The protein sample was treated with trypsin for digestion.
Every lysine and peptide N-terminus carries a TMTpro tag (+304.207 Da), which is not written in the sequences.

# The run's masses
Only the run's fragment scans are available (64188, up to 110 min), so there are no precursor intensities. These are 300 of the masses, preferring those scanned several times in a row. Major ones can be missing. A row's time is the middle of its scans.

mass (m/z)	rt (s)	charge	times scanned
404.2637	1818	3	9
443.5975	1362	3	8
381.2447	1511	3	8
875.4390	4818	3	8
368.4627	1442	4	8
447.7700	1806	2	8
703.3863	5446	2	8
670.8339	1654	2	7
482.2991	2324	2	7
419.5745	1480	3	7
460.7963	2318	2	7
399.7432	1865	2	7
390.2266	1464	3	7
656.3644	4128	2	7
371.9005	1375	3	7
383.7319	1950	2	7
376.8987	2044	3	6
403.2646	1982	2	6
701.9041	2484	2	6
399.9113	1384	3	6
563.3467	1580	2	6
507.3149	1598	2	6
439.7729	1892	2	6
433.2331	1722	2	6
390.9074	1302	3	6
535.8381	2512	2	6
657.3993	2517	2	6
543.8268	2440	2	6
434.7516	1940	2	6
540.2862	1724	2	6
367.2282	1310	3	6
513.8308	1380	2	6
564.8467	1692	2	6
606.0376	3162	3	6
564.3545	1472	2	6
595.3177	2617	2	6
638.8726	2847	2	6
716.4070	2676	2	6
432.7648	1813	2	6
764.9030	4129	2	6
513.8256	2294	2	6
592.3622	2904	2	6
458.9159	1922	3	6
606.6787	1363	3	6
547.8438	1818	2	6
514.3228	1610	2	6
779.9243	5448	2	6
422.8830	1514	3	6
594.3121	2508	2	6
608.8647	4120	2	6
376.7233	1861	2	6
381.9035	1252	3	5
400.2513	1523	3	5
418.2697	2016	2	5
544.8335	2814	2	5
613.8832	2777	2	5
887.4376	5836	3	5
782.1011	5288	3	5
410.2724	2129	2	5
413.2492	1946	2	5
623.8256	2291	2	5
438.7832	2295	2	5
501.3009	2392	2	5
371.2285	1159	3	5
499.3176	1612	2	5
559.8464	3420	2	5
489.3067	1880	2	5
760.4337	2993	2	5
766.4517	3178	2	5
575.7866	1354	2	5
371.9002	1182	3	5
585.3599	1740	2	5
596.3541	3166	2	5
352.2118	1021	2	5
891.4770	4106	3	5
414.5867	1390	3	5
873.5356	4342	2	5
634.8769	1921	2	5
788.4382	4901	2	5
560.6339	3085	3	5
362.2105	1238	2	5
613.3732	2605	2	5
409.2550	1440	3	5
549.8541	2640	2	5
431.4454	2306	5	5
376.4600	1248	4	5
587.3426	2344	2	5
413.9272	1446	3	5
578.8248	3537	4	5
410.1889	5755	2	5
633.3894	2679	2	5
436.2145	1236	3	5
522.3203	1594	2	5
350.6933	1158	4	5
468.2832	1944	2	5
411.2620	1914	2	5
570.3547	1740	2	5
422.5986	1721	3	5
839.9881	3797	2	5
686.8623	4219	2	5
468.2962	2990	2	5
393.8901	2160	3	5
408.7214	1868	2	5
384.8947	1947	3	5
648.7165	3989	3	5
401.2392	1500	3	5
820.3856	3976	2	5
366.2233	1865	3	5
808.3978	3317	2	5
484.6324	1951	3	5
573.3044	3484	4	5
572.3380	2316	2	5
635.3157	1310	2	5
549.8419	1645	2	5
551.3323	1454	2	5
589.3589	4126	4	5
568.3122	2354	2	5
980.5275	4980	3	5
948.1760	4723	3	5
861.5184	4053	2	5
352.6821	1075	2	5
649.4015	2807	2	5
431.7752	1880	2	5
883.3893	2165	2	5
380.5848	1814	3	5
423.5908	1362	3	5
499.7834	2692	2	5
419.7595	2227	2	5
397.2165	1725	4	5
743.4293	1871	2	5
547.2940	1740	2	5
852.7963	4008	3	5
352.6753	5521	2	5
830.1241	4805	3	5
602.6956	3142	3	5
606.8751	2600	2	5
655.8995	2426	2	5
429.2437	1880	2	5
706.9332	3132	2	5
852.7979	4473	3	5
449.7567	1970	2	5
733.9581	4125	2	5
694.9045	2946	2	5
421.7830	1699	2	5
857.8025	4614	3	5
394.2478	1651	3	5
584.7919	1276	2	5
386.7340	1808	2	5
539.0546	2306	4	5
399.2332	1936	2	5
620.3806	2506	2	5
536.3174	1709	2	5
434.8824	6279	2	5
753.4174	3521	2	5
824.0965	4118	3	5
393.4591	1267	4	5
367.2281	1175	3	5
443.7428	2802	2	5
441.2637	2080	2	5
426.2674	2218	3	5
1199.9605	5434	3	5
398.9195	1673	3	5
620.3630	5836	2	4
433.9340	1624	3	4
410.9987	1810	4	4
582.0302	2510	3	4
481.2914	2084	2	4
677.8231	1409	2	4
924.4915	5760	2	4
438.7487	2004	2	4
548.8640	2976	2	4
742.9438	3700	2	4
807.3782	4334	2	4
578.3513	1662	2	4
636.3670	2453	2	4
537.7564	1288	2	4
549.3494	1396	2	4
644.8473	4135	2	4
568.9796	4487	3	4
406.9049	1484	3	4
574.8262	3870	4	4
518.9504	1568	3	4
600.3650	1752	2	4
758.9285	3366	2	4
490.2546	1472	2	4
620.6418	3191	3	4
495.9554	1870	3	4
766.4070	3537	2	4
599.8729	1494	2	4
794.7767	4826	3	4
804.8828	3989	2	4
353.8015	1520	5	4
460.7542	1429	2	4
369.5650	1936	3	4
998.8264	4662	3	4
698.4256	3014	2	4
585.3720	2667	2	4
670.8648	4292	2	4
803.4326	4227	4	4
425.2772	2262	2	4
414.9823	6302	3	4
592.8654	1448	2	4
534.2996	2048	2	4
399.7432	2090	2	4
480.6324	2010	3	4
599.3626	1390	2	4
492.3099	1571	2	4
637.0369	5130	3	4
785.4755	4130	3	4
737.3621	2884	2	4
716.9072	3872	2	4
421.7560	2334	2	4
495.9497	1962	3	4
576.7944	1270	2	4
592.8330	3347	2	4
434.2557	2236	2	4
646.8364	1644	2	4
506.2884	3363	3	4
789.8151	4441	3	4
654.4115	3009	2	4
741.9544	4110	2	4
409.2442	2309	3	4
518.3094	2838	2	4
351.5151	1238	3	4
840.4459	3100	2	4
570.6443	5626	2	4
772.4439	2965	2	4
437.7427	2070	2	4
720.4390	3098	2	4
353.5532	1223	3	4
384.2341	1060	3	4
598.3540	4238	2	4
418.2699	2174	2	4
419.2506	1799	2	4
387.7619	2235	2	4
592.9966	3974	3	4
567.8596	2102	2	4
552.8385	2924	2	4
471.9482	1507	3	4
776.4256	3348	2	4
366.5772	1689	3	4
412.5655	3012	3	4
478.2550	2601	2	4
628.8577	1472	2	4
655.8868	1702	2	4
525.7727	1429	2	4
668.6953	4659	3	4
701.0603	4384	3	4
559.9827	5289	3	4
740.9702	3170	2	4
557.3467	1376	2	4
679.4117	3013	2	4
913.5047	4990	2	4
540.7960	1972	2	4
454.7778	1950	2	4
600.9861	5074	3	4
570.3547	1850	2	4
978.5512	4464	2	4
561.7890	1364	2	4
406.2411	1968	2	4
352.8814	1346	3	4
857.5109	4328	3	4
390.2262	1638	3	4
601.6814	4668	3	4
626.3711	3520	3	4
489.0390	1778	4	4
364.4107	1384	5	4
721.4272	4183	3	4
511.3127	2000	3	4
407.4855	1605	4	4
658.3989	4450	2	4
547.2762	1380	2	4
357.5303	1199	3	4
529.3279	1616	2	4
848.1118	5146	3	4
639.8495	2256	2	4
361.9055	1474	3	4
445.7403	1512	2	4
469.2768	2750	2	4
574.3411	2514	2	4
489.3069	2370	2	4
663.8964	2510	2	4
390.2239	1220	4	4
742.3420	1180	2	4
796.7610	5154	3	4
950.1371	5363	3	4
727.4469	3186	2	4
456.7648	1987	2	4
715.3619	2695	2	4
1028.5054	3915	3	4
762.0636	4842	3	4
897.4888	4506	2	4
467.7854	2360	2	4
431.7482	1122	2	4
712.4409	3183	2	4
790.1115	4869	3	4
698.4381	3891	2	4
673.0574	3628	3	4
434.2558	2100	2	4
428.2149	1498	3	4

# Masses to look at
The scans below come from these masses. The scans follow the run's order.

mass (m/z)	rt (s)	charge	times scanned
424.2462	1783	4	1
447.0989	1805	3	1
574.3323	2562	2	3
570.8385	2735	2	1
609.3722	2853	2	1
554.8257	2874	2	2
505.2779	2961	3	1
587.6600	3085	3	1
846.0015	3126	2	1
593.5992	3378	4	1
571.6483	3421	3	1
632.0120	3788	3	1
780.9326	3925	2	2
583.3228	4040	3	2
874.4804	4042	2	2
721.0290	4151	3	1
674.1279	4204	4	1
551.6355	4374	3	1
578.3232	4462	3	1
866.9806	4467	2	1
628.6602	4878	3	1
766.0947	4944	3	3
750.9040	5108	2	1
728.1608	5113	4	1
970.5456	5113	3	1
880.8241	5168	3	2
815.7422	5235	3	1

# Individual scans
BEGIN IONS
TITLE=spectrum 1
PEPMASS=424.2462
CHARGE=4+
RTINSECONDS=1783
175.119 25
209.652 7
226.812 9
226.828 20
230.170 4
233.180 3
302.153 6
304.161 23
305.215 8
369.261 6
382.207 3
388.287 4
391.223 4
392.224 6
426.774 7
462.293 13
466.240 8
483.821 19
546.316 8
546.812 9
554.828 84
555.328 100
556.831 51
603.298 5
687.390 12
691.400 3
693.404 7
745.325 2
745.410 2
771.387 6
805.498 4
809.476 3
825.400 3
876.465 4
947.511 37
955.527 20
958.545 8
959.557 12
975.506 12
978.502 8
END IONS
Marked peaks:
- y1, 175.12
- y4^2+, 302.15
- intact tag, 305.22
- b2^2+, 426.77
- b3^2+, 462.29
- y3, 466.24
- y4, 603.30
- b7-H2O^2+, 687.39
- y6, 771.39
- y7-NH3, 825.40
First choice: DKAPAHYQR
Reliability: fairly confident

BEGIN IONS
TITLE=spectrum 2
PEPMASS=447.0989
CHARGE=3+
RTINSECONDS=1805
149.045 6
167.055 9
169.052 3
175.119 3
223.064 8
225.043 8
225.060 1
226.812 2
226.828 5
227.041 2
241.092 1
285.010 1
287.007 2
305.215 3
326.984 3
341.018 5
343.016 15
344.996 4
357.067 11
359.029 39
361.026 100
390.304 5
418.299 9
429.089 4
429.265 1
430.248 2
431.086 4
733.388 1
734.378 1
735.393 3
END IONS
Marked peaks: nothing assigned
First choice: no confident match

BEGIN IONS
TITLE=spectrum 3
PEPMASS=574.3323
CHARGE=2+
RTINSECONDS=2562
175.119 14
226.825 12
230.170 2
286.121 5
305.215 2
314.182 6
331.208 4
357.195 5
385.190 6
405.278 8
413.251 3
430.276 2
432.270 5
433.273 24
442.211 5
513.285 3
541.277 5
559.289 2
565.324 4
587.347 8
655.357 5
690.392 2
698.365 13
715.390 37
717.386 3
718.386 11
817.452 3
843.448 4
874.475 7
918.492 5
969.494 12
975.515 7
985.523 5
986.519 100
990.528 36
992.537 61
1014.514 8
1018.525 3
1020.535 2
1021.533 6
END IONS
Marked peaks:
- y1, 175.12
- int PGM, 286.12
- intact tag, 305.22
- y3-NH3, 314.18
- y3, 331.21
- int PGMV, 385.19
- a1, 405.28
- y4-NH3, 413.25
- y4, 430.28
- b1, 433.27
- int PGMVG, 442.21
- int PGMVGV, 541.28
- prec-H2O^2+, 565.32
- b3, 587.35
- a4, 690.39
- y7-NH3, 698.37
- y7, 715.39
- b4, 718.39
- b5, 817.45
- b6, 874.48
First choice: QPGMVGVR
Reliability: confident

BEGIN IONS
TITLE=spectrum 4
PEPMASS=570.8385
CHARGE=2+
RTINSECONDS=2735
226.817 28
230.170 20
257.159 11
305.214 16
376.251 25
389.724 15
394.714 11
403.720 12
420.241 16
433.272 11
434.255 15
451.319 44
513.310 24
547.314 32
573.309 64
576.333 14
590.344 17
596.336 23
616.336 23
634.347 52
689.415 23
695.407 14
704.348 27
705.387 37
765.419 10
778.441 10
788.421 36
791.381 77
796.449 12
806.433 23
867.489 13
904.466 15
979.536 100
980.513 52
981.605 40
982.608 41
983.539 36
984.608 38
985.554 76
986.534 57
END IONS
Marked peaks:
- y2-NH3, 257.16
- intact tag, 305.21
- b1, 376.25
- b2, 433.27
- b3, 596.34
- b4, 695.41
- y7, 765.42
- b5-H2O, 778.44
- b5, 796.45
- b6, 867.49
First choice: AGYVTAVR
Reliability: fairly confident
Looks chimeric with: AGGGSATLSMGQAAAR, 3+, precursor 570.64. Ions: b4 547.31, y6 573.31, b5 634.35, y7 704.35, b6 705.39, y8 791.38, b7 806.43, y9 904.47

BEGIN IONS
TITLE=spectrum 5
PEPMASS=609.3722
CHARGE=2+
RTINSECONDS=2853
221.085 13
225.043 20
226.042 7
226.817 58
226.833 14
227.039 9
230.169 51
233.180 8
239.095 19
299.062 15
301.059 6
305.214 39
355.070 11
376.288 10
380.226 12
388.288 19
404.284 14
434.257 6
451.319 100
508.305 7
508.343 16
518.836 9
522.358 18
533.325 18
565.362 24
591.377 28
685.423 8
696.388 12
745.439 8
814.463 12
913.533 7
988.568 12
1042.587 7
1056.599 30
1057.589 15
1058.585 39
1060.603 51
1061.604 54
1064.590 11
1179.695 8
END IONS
Marked peaks: nothing assigned
First choice: unidentified

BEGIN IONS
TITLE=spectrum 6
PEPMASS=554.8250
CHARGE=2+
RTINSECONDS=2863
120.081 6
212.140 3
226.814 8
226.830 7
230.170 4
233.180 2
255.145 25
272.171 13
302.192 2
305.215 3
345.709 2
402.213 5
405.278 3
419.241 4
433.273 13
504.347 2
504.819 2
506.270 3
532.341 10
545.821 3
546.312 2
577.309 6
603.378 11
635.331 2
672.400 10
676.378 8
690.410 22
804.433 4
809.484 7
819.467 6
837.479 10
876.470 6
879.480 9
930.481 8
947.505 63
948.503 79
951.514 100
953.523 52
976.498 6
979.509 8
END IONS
Marked peaks:
- immonium F, 120.08
- y2-NH3, 255.15
- y2, 272.17
- intact tag, 305.22
- y3-NH3, 402.21
- a1, 405.28
- y3, 419.24
- b1, 433.27
- a2, 504.35
- y4, 506.27
- b2, 532.34
- prec-H2O^2+, 545.82
- prec-NH3^2+, 546.31
- y5, 577.31
- b3, 603.38
- b4-H2O, 672.40
- y6, 676.38
- b4, 690.41
- a5, 809.48
- b5-H2O, 819.47
- b5, 837.48
First choice: QVASFPR
Reliability: confident

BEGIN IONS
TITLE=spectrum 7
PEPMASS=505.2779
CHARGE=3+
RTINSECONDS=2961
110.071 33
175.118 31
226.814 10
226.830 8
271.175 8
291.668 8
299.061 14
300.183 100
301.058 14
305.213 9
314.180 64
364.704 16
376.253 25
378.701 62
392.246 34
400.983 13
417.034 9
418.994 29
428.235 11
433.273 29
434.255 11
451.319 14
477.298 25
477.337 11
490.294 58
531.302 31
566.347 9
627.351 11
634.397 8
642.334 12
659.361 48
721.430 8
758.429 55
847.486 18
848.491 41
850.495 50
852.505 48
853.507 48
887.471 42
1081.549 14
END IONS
Marked peaks:
- immonium H, 110.07
- y1, 175.12
- y2-NH3, 271.18
- intact tag, 305.21
- b3^2+, 314.18
- b4^2+, 378.70
- b5^2+, 428.24
- b1, 433.27
- b2, 490.29
- y4, 531.30
- b3, 627.35
- y5-NH3, 642.33
- y5, 659.36
- y6, 758.43
- y7, 887.47
- y9, 1081.55
First choice: QGHEVQGWLR
Reliability: confident

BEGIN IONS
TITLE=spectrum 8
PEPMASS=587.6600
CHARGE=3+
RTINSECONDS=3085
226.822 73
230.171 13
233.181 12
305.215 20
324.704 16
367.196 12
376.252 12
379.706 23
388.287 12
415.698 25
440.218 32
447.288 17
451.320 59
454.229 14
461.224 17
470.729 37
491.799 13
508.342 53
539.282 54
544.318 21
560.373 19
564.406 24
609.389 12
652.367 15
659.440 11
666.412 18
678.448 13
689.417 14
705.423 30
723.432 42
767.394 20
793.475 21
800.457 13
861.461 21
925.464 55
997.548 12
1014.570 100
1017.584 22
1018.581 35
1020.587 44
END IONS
Marked peaks:
- intact tag, 305.22
- y4-H2O^2+, 324.70
- y1, 451.32
- y2, 508.34
- b2, 539.28
- y3, 609.39
- b3, 652.37
- y4, 666.41
- y5-H2O, 705.42
- y5, 723.43
- b4, 767.39
- b6-CH4SO, 861.46
- b6, 925.46
First choice: SM[+15.9949]IDTGIGGTGK
Reliability: confident

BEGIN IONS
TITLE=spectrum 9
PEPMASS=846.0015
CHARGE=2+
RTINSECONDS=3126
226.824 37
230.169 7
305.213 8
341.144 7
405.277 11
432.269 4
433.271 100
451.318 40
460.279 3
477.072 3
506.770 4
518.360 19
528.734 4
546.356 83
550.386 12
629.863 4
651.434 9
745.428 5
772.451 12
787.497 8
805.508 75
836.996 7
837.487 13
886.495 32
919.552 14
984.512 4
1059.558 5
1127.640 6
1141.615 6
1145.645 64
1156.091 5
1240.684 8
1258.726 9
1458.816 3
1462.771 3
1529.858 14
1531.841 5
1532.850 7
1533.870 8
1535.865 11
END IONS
Marked peaks:
- intact tag, 305.21
- int PEN, 341.14
- a1, 405.28
- b1, 433.27
- y1, 451.32
- y6^2+, 460.28
- a2, 518.36
- b2, 546.36
- y2, 550.39
- y9^2+, 629.86
- y3, 651.43
- b4, 772.45
- y5-H2O, 787.50
- y5, 805.51
- prec-H2O^2+, 837.00
- prec-NH3^2+, 837.49
- b5, 886.50
- y6, 919.55
- y8-H2O, 1127.64
- b8, 1141.62
- y8, 1145.65
- b9, 1240.68
- y9, 1258.73
First choice: QIPENPGTVK
Reliability: confident

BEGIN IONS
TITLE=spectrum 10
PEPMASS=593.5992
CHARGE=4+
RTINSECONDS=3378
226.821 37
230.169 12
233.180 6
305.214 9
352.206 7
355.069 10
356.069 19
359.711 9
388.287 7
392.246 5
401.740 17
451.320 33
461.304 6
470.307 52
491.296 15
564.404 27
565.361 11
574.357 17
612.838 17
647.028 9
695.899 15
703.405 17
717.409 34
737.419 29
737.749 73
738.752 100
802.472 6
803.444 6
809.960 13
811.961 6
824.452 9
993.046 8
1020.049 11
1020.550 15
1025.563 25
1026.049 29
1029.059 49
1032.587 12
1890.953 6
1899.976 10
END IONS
Marked peaks:
- intact tag, 305.21
- y1, 451.32
- b3^2+, 491.30
- y2, 565.36
- y7^2+, 574.36
- b5^2+, 612.84
- y9^2+, 695.90
- b8-NH3^2+, 803.44
First choice: KEDNELREALNK
Reliability: fairly confident

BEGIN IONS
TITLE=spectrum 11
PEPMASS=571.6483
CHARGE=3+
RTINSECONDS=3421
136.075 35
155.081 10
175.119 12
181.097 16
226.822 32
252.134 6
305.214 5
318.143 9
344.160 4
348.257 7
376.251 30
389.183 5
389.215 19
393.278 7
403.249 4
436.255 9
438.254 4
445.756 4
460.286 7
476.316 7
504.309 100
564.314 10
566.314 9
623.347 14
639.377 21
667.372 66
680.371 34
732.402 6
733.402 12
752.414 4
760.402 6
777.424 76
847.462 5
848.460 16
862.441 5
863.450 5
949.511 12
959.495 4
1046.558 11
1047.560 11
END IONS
Marked peaks:
- immonium Y, 136.08
- int PG, 155.08
- y1, 175.12
- intact tag, 305.21
- int PGY, 318.14
- a1, 348.26
- b1, 376.25
- int QYP, 389.18
- y7^2+, 389.22
- y4, 460.29
- a2, 476.32
- b2, 504.31
- y5, 623.35
- a3, 639.38
- b3, 667.37
- y6, 680.37
- y7-NH3, 760.40
- y7, 777.42
- b5-H2O, 847.46
- y8, 848.46
- y9, 949.51
- y10, 1046.56
- y10 isotope, 1047.56
First choice: AQYPTAPGYATLR
Reliability: confident

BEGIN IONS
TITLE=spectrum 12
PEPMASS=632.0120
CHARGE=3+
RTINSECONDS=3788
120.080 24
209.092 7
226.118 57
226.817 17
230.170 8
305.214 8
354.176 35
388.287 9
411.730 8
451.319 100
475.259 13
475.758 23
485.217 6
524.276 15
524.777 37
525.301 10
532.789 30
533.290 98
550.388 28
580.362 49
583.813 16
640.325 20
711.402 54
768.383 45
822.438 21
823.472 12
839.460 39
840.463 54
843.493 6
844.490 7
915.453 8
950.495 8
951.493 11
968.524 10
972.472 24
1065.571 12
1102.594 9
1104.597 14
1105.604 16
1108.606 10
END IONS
Marked peaks:
- immonium F, 120.08
- intact tag, 305.21
- y1, 451.32
- b2, 525.30
- y2, 550.39
- b3, 640.33
- b4, 768.38
- b5, 915.45
- b6, 972.47
First choice: GYDQFGVGSEVK
Reliability: confident

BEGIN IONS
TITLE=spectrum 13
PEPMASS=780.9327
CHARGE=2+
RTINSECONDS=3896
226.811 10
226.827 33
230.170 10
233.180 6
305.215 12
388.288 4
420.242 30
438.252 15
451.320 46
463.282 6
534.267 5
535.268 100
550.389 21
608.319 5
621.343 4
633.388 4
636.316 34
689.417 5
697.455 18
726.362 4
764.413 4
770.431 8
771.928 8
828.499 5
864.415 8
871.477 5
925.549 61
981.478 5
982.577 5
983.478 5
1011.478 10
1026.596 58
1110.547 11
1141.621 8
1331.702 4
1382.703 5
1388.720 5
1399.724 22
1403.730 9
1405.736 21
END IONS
Marked peaks:
- intact tag, 305.22
- b1, 420.24
- y1, 451.32
- y5^2+, 463.28
- b2, 535.27
- y2, 550.39
- a3, 608.32
- b3, 636.32
- y3, 697.46
- prec-H2O^2+, 771.93
- y4, 828.50
- b5, 864.42
- y5, 925.55
- a6, 983.48
- b6, 1011.48
- y6, 1026.60
- b7, 1110.55
- y7, 1141.62
First choice: DN[+0.9840]TPMFVK
Reliability: confident

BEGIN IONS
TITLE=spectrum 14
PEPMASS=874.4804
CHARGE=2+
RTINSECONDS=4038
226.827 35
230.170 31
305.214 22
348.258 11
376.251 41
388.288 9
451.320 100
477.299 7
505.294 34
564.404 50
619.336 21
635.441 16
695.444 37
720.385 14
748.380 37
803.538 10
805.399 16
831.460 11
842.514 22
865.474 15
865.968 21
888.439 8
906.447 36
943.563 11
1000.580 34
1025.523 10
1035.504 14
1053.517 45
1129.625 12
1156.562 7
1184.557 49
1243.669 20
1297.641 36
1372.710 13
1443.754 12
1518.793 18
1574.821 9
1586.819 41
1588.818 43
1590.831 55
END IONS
Marked peaks:
- intact tag, 305.21
- a1, 348.26
- b1, 376.25
- y1, 451.32
- a2, 477.30
- b2, 505.29
- y2, 564.40
- b3, 619.34
- y3, 695.44
- a4, 720.39
- b4, 748.38
- b5, 805.40
- y4, 842.51
- prec-H2O^2+, 865.47
- prec-NH3^2+, 865.97
- b6-H2O, 888.44
- b6, 906.45
- y5, 943.56
- y6, 1000.58
- a7, 1025.52
- b7-H2O, 1035.50
- b7, 1053.52
- y7, 1129.63
- a8, 1156.56
- b8, 1184.56
- y8, 1243.67
- b9, 1297.64
- y9, 1372.71
First choice: AENEGTFMLK
Reliability: confident

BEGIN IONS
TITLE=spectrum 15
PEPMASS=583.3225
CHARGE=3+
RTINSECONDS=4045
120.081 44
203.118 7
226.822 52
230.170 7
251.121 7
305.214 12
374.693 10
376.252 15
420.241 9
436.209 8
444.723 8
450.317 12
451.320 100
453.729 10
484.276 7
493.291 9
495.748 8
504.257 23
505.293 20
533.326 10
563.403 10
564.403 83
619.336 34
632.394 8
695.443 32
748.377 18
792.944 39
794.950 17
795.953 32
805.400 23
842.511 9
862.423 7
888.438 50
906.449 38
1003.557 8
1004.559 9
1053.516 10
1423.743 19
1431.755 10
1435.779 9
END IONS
Same neutral mass as scan 14, in a different charge state and at about the same time. The peaks in common include that scan's b4, b5, b6, b7, y1, y2, y3 and y4.
Marked peaks:
- immonium F, 120.08
- intact tag, 305.21
- b1, 376.25
- y1, 451.32
- b2, 505.29
- y2, 564.40
- b3, 619.34
- y3, 695.44
- b4, 748.38
- b5, 805.40
- y4, 842.51
- b6-H2O, 888.44
- b6, 906.45
- b7, 1053.52
First choice: AENEGTFMLK
Reliability: confident

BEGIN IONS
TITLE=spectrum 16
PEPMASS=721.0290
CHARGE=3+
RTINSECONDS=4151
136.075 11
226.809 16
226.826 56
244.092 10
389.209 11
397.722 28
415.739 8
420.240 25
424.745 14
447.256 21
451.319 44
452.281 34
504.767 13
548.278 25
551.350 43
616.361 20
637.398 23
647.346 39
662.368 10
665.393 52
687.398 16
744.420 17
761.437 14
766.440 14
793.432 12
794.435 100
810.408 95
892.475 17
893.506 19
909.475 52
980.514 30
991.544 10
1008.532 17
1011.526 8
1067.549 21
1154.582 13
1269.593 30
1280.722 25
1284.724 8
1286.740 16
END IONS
Marked peaks:
- b1, 420.24
- y1, 451.32
- b3, 616.36
- y2, 637.40
- b4, 687.40
- b5, 744.42
- y3, 766.44
- y5, 1011.53
- y7-NH3, 1269.59
First choice: DPVAGMQM[+15.9949]NMEWK
Reliability: tentative
Other possibilities: DPVAGM[+15.9949]QMNMEWK - doubtful; DPVAGMQMNM[+15.9949]EWK - doubtful
Looks chimeric with: FVNEVDSSAVYVNASTR, 3+, precursor 721.37. Ions: y5 548.28, b2 551.35, y6 647.35, b3 665.39, b4 794.44, y7 810.41, b5 893.51, y8 909.48, y9 980.51, b6 1008.53, y10 1067.55, y11 1154.58

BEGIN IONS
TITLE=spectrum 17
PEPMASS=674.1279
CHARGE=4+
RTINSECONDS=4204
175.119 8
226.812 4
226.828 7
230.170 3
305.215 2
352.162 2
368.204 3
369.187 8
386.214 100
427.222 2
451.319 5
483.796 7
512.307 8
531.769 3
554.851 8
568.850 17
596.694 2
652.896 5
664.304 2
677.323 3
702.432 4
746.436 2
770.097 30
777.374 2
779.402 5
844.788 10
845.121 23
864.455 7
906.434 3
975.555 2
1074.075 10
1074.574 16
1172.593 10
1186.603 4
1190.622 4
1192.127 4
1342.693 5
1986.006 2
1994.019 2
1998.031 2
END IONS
Marked peaks:
- y1, 175.12
- intact tag, 305.22
- y3-H2O, 368.20
- y3-NH3, 369.19
- y3, 386.21
- b3^2+, 483.80
- b4^2+, 512.31
- y8^2+, 531.77
- b5^2+, 568.85
- b11^3+, 596.69
- b7^2+, 652.90
- y5, 664.30
- b8^2+, 702.43
- b15^3+, 770.10
- y13^2+, 779.40
- y15^2+, 864.46
- y7, 906.43
First choice: NKDGIPAVVERLEYDPNR
Reliability: confident

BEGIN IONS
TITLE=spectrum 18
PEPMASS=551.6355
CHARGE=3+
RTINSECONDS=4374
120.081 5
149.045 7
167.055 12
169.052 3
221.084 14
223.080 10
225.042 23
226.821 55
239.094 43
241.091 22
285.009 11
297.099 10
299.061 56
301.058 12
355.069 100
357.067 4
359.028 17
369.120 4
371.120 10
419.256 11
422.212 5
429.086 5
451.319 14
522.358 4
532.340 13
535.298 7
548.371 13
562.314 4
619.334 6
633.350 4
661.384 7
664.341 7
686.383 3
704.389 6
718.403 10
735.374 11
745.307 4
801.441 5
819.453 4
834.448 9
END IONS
Marked peaks:
- b1, 419.26
- y3, 422.21
- b2, 532.34
- y4, 535.30
- b3, 661.38
- y5, 664.34
- b4, 718.40
- y6, 735.37
- b5-H2O, 801.44
- b5, 819.45
- y7, 834.45
First choice: NIEGTVAEIGW[+3.9949]R
Reliability: fairly confident

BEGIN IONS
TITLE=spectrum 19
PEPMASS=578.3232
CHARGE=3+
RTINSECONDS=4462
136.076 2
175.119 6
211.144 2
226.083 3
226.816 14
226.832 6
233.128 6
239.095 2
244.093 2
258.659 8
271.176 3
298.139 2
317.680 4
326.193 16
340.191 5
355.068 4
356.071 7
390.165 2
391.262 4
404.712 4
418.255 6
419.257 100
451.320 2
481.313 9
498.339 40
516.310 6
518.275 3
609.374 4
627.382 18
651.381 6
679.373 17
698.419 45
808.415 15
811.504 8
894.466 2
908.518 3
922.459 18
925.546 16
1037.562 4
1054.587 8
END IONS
Marked peaks:
- immonium Y, 136.08
- y1, 175.12
- int PL, 211.14
- int EN-H2O, 226.08
- int EN, 244.09
- y2-NH3, 271.18
- int AEP, 298.14
- int PYE, 390.17
- a1, 391.26
- b1, 419.26
- y4-NH3, 481.31
- y4, 498.34
- b2, 516.31
- y5-H2O, 609.37
- y5, 627.38
- a3, 651.38
- b3, 679.37
- y6, 698.42
- b4, 808.42
- y7, 811.50
- a5, 894.47
- y8-NH3, 908.52
- b5, 922.46
- y8, 925.55
- y9-NH3, 1037.56
- y9, 1054.59
First choice: NPYENLAEPLIR
Reliability: confident

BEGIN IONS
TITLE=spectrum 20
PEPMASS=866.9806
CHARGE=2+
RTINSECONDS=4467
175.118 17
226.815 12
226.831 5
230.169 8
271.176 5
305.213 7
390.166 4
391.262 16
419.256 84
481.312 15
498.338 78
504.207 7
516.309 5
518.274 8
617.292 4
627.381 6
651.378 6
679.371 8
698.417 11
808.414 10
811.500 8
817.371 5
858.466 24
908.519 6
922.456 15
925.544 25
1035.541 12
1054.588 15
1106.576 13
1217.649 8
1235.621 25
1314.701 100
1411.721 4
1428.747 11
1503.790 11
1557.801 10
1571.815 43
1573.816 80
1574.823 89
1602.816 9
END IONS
The same neutral mass as scan 19, at another charge and at about the same time. Shared peaks include scan 19's b5, y1, y4, y5, y6, y7, y8 and y9.
Marked peaks:
- y1, 175.12
- y2-NH3, 271.18
- intact tag, 305.21
- int PYE, 390.17
- a1, 391.26
- b1, 419.26
- y4-NH3, 481.31
- y4, 498.34
- int PYEN, 504.21
- b2, 516.31
- int PYENL, 617.29
- y5, 627.38
- a3, 651.38
- b3, 679.37
- y6, 698.42
- b4, 808.41
- y7, 811.50
- prec-NH3^2+, 858.47
- y8-NH3, 908.52
- b5, 922.46
- y8, 925.54
- b6, 1035.54
- y9, 1054.59
- b7, 1106.58
- y10, 1217.65
- b8, 1235.62
- y11, 1314.70
First choice: NPYENLAEPLIR
Reliability: confident

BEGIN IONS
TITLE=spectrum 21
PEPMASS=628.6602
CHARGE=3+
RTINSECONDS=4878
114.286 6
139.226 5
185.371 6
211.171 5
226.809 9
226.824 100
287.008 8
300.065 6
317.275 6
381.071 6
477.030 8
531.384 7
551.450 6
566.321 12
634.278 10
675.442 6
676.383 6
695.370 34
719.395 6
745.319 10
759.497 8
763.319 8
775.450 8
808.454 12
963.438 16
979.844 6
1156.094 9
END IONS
Marked peaks:
- b2, 566.32
- y5, 634.28
- b3, 695.37
- y6-H2O, 745.32
- y6, 763.32
- b4, 808.45
- y8, 963.44
First choice: FNEILSLETNEDR
Reliability: confident

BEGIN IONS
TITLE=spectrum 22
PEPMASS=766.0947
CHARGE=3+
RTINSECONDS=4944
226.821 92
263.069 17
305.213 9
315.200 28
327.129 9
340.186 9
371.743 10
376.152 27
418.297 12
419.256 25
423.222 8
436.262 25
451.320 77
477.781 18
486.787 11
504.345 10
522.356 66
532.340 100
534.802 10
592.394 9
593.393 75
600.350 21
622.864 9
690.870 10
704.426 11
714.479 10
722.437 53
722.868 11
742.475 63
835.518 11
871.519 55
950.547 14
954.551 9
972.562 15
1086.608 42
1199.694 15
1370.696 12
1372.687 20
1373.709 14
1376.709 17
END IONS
Marked peaks:
- int M[+15.9949]D, 263.07
- intact tag, 305.21
- int PIE, 340.19
- int IM[+15.9949]D, 376.15
- b1, 419.26
- y1, 451.32
- a2, 504.35
- y2, 522.36
- b2, 532.34
- y3, 593.39
- y4-H2O, 704.43
- a4, 714.48
- y4, 722.44
- b4, 742.48
- y5, 835.52
- b5, 871.52
- y6, 950.55
- b6-H2O, 954.55
- b6, 972.56
- b7, 1086.61
- b8, 1199.69
First choice: NLPIETNIM[+15.9949]DLEAAK
Reliability: confident

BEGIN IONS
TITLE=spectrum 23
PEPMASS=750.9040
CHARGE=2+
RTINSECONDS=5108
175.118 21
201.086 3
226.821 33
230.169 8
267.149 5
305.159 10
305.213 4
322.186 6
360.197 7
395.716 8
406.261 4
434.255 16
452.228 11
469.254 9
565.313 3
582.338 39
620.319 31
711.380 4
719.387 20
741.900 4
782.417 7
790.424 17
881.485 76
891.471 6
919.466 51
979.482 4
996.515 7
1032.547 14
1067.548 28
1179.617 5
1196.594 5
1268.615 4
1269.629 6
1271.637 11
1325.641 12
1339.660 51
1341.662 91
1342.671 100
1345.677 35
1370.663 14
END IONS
Marked peaks:
- y1, 175.12
- int AE, 201.09
- y2-NH3, 305.16
- intact tag, 305.21
- y2, 322.19
- a1, 406.26
- b1, 434.26
- y3-NH3, 452.23
- y3, 469.25
- y4-NH3, 565.31
- y4, 582.34
- b3, 620.32
- y5, 711.38
- b4, 719.39
- prec-H2O^2+, 741.90
- y6, 782.42
- b5, 790.42
- y7, 881.49
- a6, 891.47
- b6, 919.47
- y8-NH3, 979.48
- y8, 996.52
- b7, 1032.55
- y9, 1067.55
- b8, 1179.62
First choice: EADVAEIFFR
Reliability: confident

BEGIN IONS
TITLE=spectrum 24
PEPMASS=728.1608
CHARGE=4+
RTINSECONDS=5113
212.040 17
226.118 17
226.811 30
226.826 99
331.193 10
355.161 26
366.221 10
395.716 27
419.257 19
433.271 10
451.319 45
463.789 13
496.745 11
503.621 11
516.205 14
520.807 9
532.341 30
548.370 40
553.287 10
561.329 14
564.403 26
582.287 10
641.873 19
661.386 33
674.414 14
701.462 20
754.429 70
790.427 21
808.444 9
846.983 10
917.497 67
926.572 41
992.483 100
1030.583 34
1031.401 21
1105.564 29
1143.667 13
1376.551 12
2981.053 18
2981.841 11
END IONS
Marked peaks:
- int PQ, 226.12
- int PQE, 355.16
- b1, 419.26
- y1, 451.32
- y5^2+, 463.79
- y6^2+, 520.81
- b2, 532.34
- y2, 564.40
- int PQELN, 582.29
- y8^2+, 641.87
- b3, 661.39
- y3, 701.46
- y10^2+, 754.43
- b4, 790.43
- y5, 926.57
- b6, 992.48
- b7, 1105.56
First choice: NIEESDLLALPQELNPQHIK
Reliability: confident

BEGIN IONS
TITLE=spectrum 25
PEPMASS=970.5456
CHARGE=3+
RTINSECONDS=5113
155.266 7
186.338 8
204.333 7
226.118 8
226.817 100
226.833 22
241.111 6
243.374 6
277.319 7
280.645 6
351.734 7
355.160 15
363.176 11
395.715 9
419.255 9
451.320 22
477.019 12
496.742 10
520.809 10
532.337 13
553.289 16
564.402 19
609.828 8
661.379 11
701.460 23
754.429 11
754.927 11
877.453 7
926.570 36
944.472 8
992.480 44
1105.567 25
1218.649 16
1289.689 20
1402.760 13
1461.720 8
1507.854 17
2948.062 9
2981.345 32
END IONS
Same neutral mass as scan 24, in a different charge state and at about the same time. The peaks in common include scan 24's b6, b7, y1, y2, y3, y5, y6^2+ and y10^2+.
Marked peaks:
- int PQ, 226.12
- int PQE, 355.16
- int PQH, 363.18
- b1, 419.26
- y1, 451.32
- y6^2+, 520.81
- b2, 532.34
- y2, 564.40
- b3, 661.38
- y3, 701.46
- y10^2+, 754.43
- y10^2+ isotope, 754.93
- b5, 877.45
- y5, 926.57
- b6, 992.48
- b7, 1105.57
- b8, 1218.65
- b9, 1289.69
- b10, 1402.76
- y10, 1507.85
First choice: NIEESDLLALPQELNPQHIK
Reliability: confident

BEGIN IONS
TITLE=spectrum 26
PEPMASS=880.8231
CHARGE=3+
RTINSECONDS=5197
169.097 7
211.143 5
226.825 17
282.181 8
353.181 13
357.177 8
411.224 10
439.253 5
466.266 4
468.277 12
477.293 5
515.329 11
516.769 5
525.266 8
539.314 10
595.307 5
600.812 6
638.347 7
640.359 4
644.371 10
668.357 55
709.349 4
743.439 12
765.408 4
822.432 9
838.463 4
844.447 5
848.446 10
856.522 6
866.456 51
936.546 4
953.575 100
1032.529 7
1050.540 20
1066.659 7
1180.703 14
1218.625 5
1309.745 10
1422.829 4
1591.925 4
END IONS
Marked peaks:
- int PA, 169.10
- int LP, 211.14
- int PAL, 282.18
- int PSPA, 353.18
- int LEN, 357.18
- int PALE, 411.22
- int PLVE, 439.25
- int PSPAL, 466.27
- b1, 468.28
- y8^2+, 477.29
- y4, 515.33
- int PALEN, 525.27
- b2, 539.31
- int PSPALE, 595.31
- int PALENL, 638.35
- a3, 640.36
- y5, 644.37
- b3, 668.36
- y6, 743.44
- b4, 765.41
- a5, 838.46
- b5-H2O, 848.45
- y7, 856.52
- b5, 866.46
- y8-NH3, 936.55
- y8, 953.58
- b7-H2O, 1032.53
- b7, 1050.54
- y9, 1066.66
- y10, 1180.70
- b9, 1218.63
- y11, 1309.75
- y12, 1422.83
First choice: YAEPTPSPALENLPLVEVQIR
Reliability: confident

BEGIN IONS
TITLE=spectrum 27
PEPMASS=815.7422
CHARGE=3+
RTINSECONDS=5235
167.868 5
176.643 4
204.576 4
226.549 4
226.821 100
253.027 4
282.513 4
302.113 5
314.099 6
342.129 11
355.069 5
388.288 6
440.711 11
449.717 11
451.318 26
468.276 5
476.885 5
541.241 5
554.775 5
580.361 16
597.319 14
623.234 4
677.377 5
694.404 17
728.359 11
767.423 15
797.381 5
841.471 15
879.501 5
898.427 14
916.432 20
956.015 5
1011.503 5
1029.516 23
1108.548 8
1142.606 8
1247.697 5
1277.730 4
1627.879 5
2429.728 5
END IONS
Marked peaks:
- y1, 451.32
- b1, 468.28
- y2, 580.36
- b2, 597.32
- y3-NH3, 677.38
- y3, 694.40
- b3, 728.36
- b4-H2O, 797.38
- y4, 841.47
- b5-H2O, 898.43
- b5, 916.43
- b6-H2O, 1011.50
- b6, 1029.52
- b7, 1142.61
First choice: YEMSTLIDDTMFNEK
Reliability: confident

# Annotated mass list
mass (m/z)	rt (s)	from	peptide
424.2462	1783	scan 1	DKAPAHYQR
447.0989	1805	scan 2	unlabelled
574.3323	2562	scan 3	QPGMVGVR
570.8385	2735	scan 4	AGYVTAVR
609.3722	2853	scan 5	unlabelled
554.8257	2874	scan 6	QVASFPR
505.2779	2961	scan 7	QGHEVQGWLR
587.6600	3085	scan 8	SM[+15.9949]IDTGIGGTGK
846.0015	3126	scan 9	QIPENPGTVK
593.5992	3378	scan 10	KEDNELREALNK
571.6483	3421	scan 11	AQYPTAPGYATLR
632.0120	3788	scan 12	GYDQFGVGSEVK
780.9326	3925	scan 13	DN[+0.9840]TPMFVK
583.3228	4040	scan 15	AENEGTFMLK
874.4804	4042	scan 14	AENEGTFMLK
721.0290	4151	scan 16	DPVAGMQM[+15.9949]NMEWK (site uncertain)
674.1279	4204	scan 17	NKDGIPAVVERLEYDPNR
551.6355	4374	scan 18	NIEGTVAEIGW[+3.9949]R
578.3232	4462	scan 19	NPYENLAEPLIR
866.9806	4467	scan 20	NPYENLAEPLIR
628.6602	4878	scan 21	FNEILSLETNEDR
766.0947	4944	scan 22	NLPIETNIM[+15.9949]DLEAAK
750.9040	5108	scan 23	EADVAEIFFR
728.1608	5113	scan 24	NIEESDLLALPQELNPQHIK
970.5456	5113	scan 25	NIEESDLLALPQELNPQHIK
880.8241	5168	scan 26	YAEPTPSPALENLPLVEVQIR
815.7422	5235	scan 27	YEMSTLIDDTMFNEK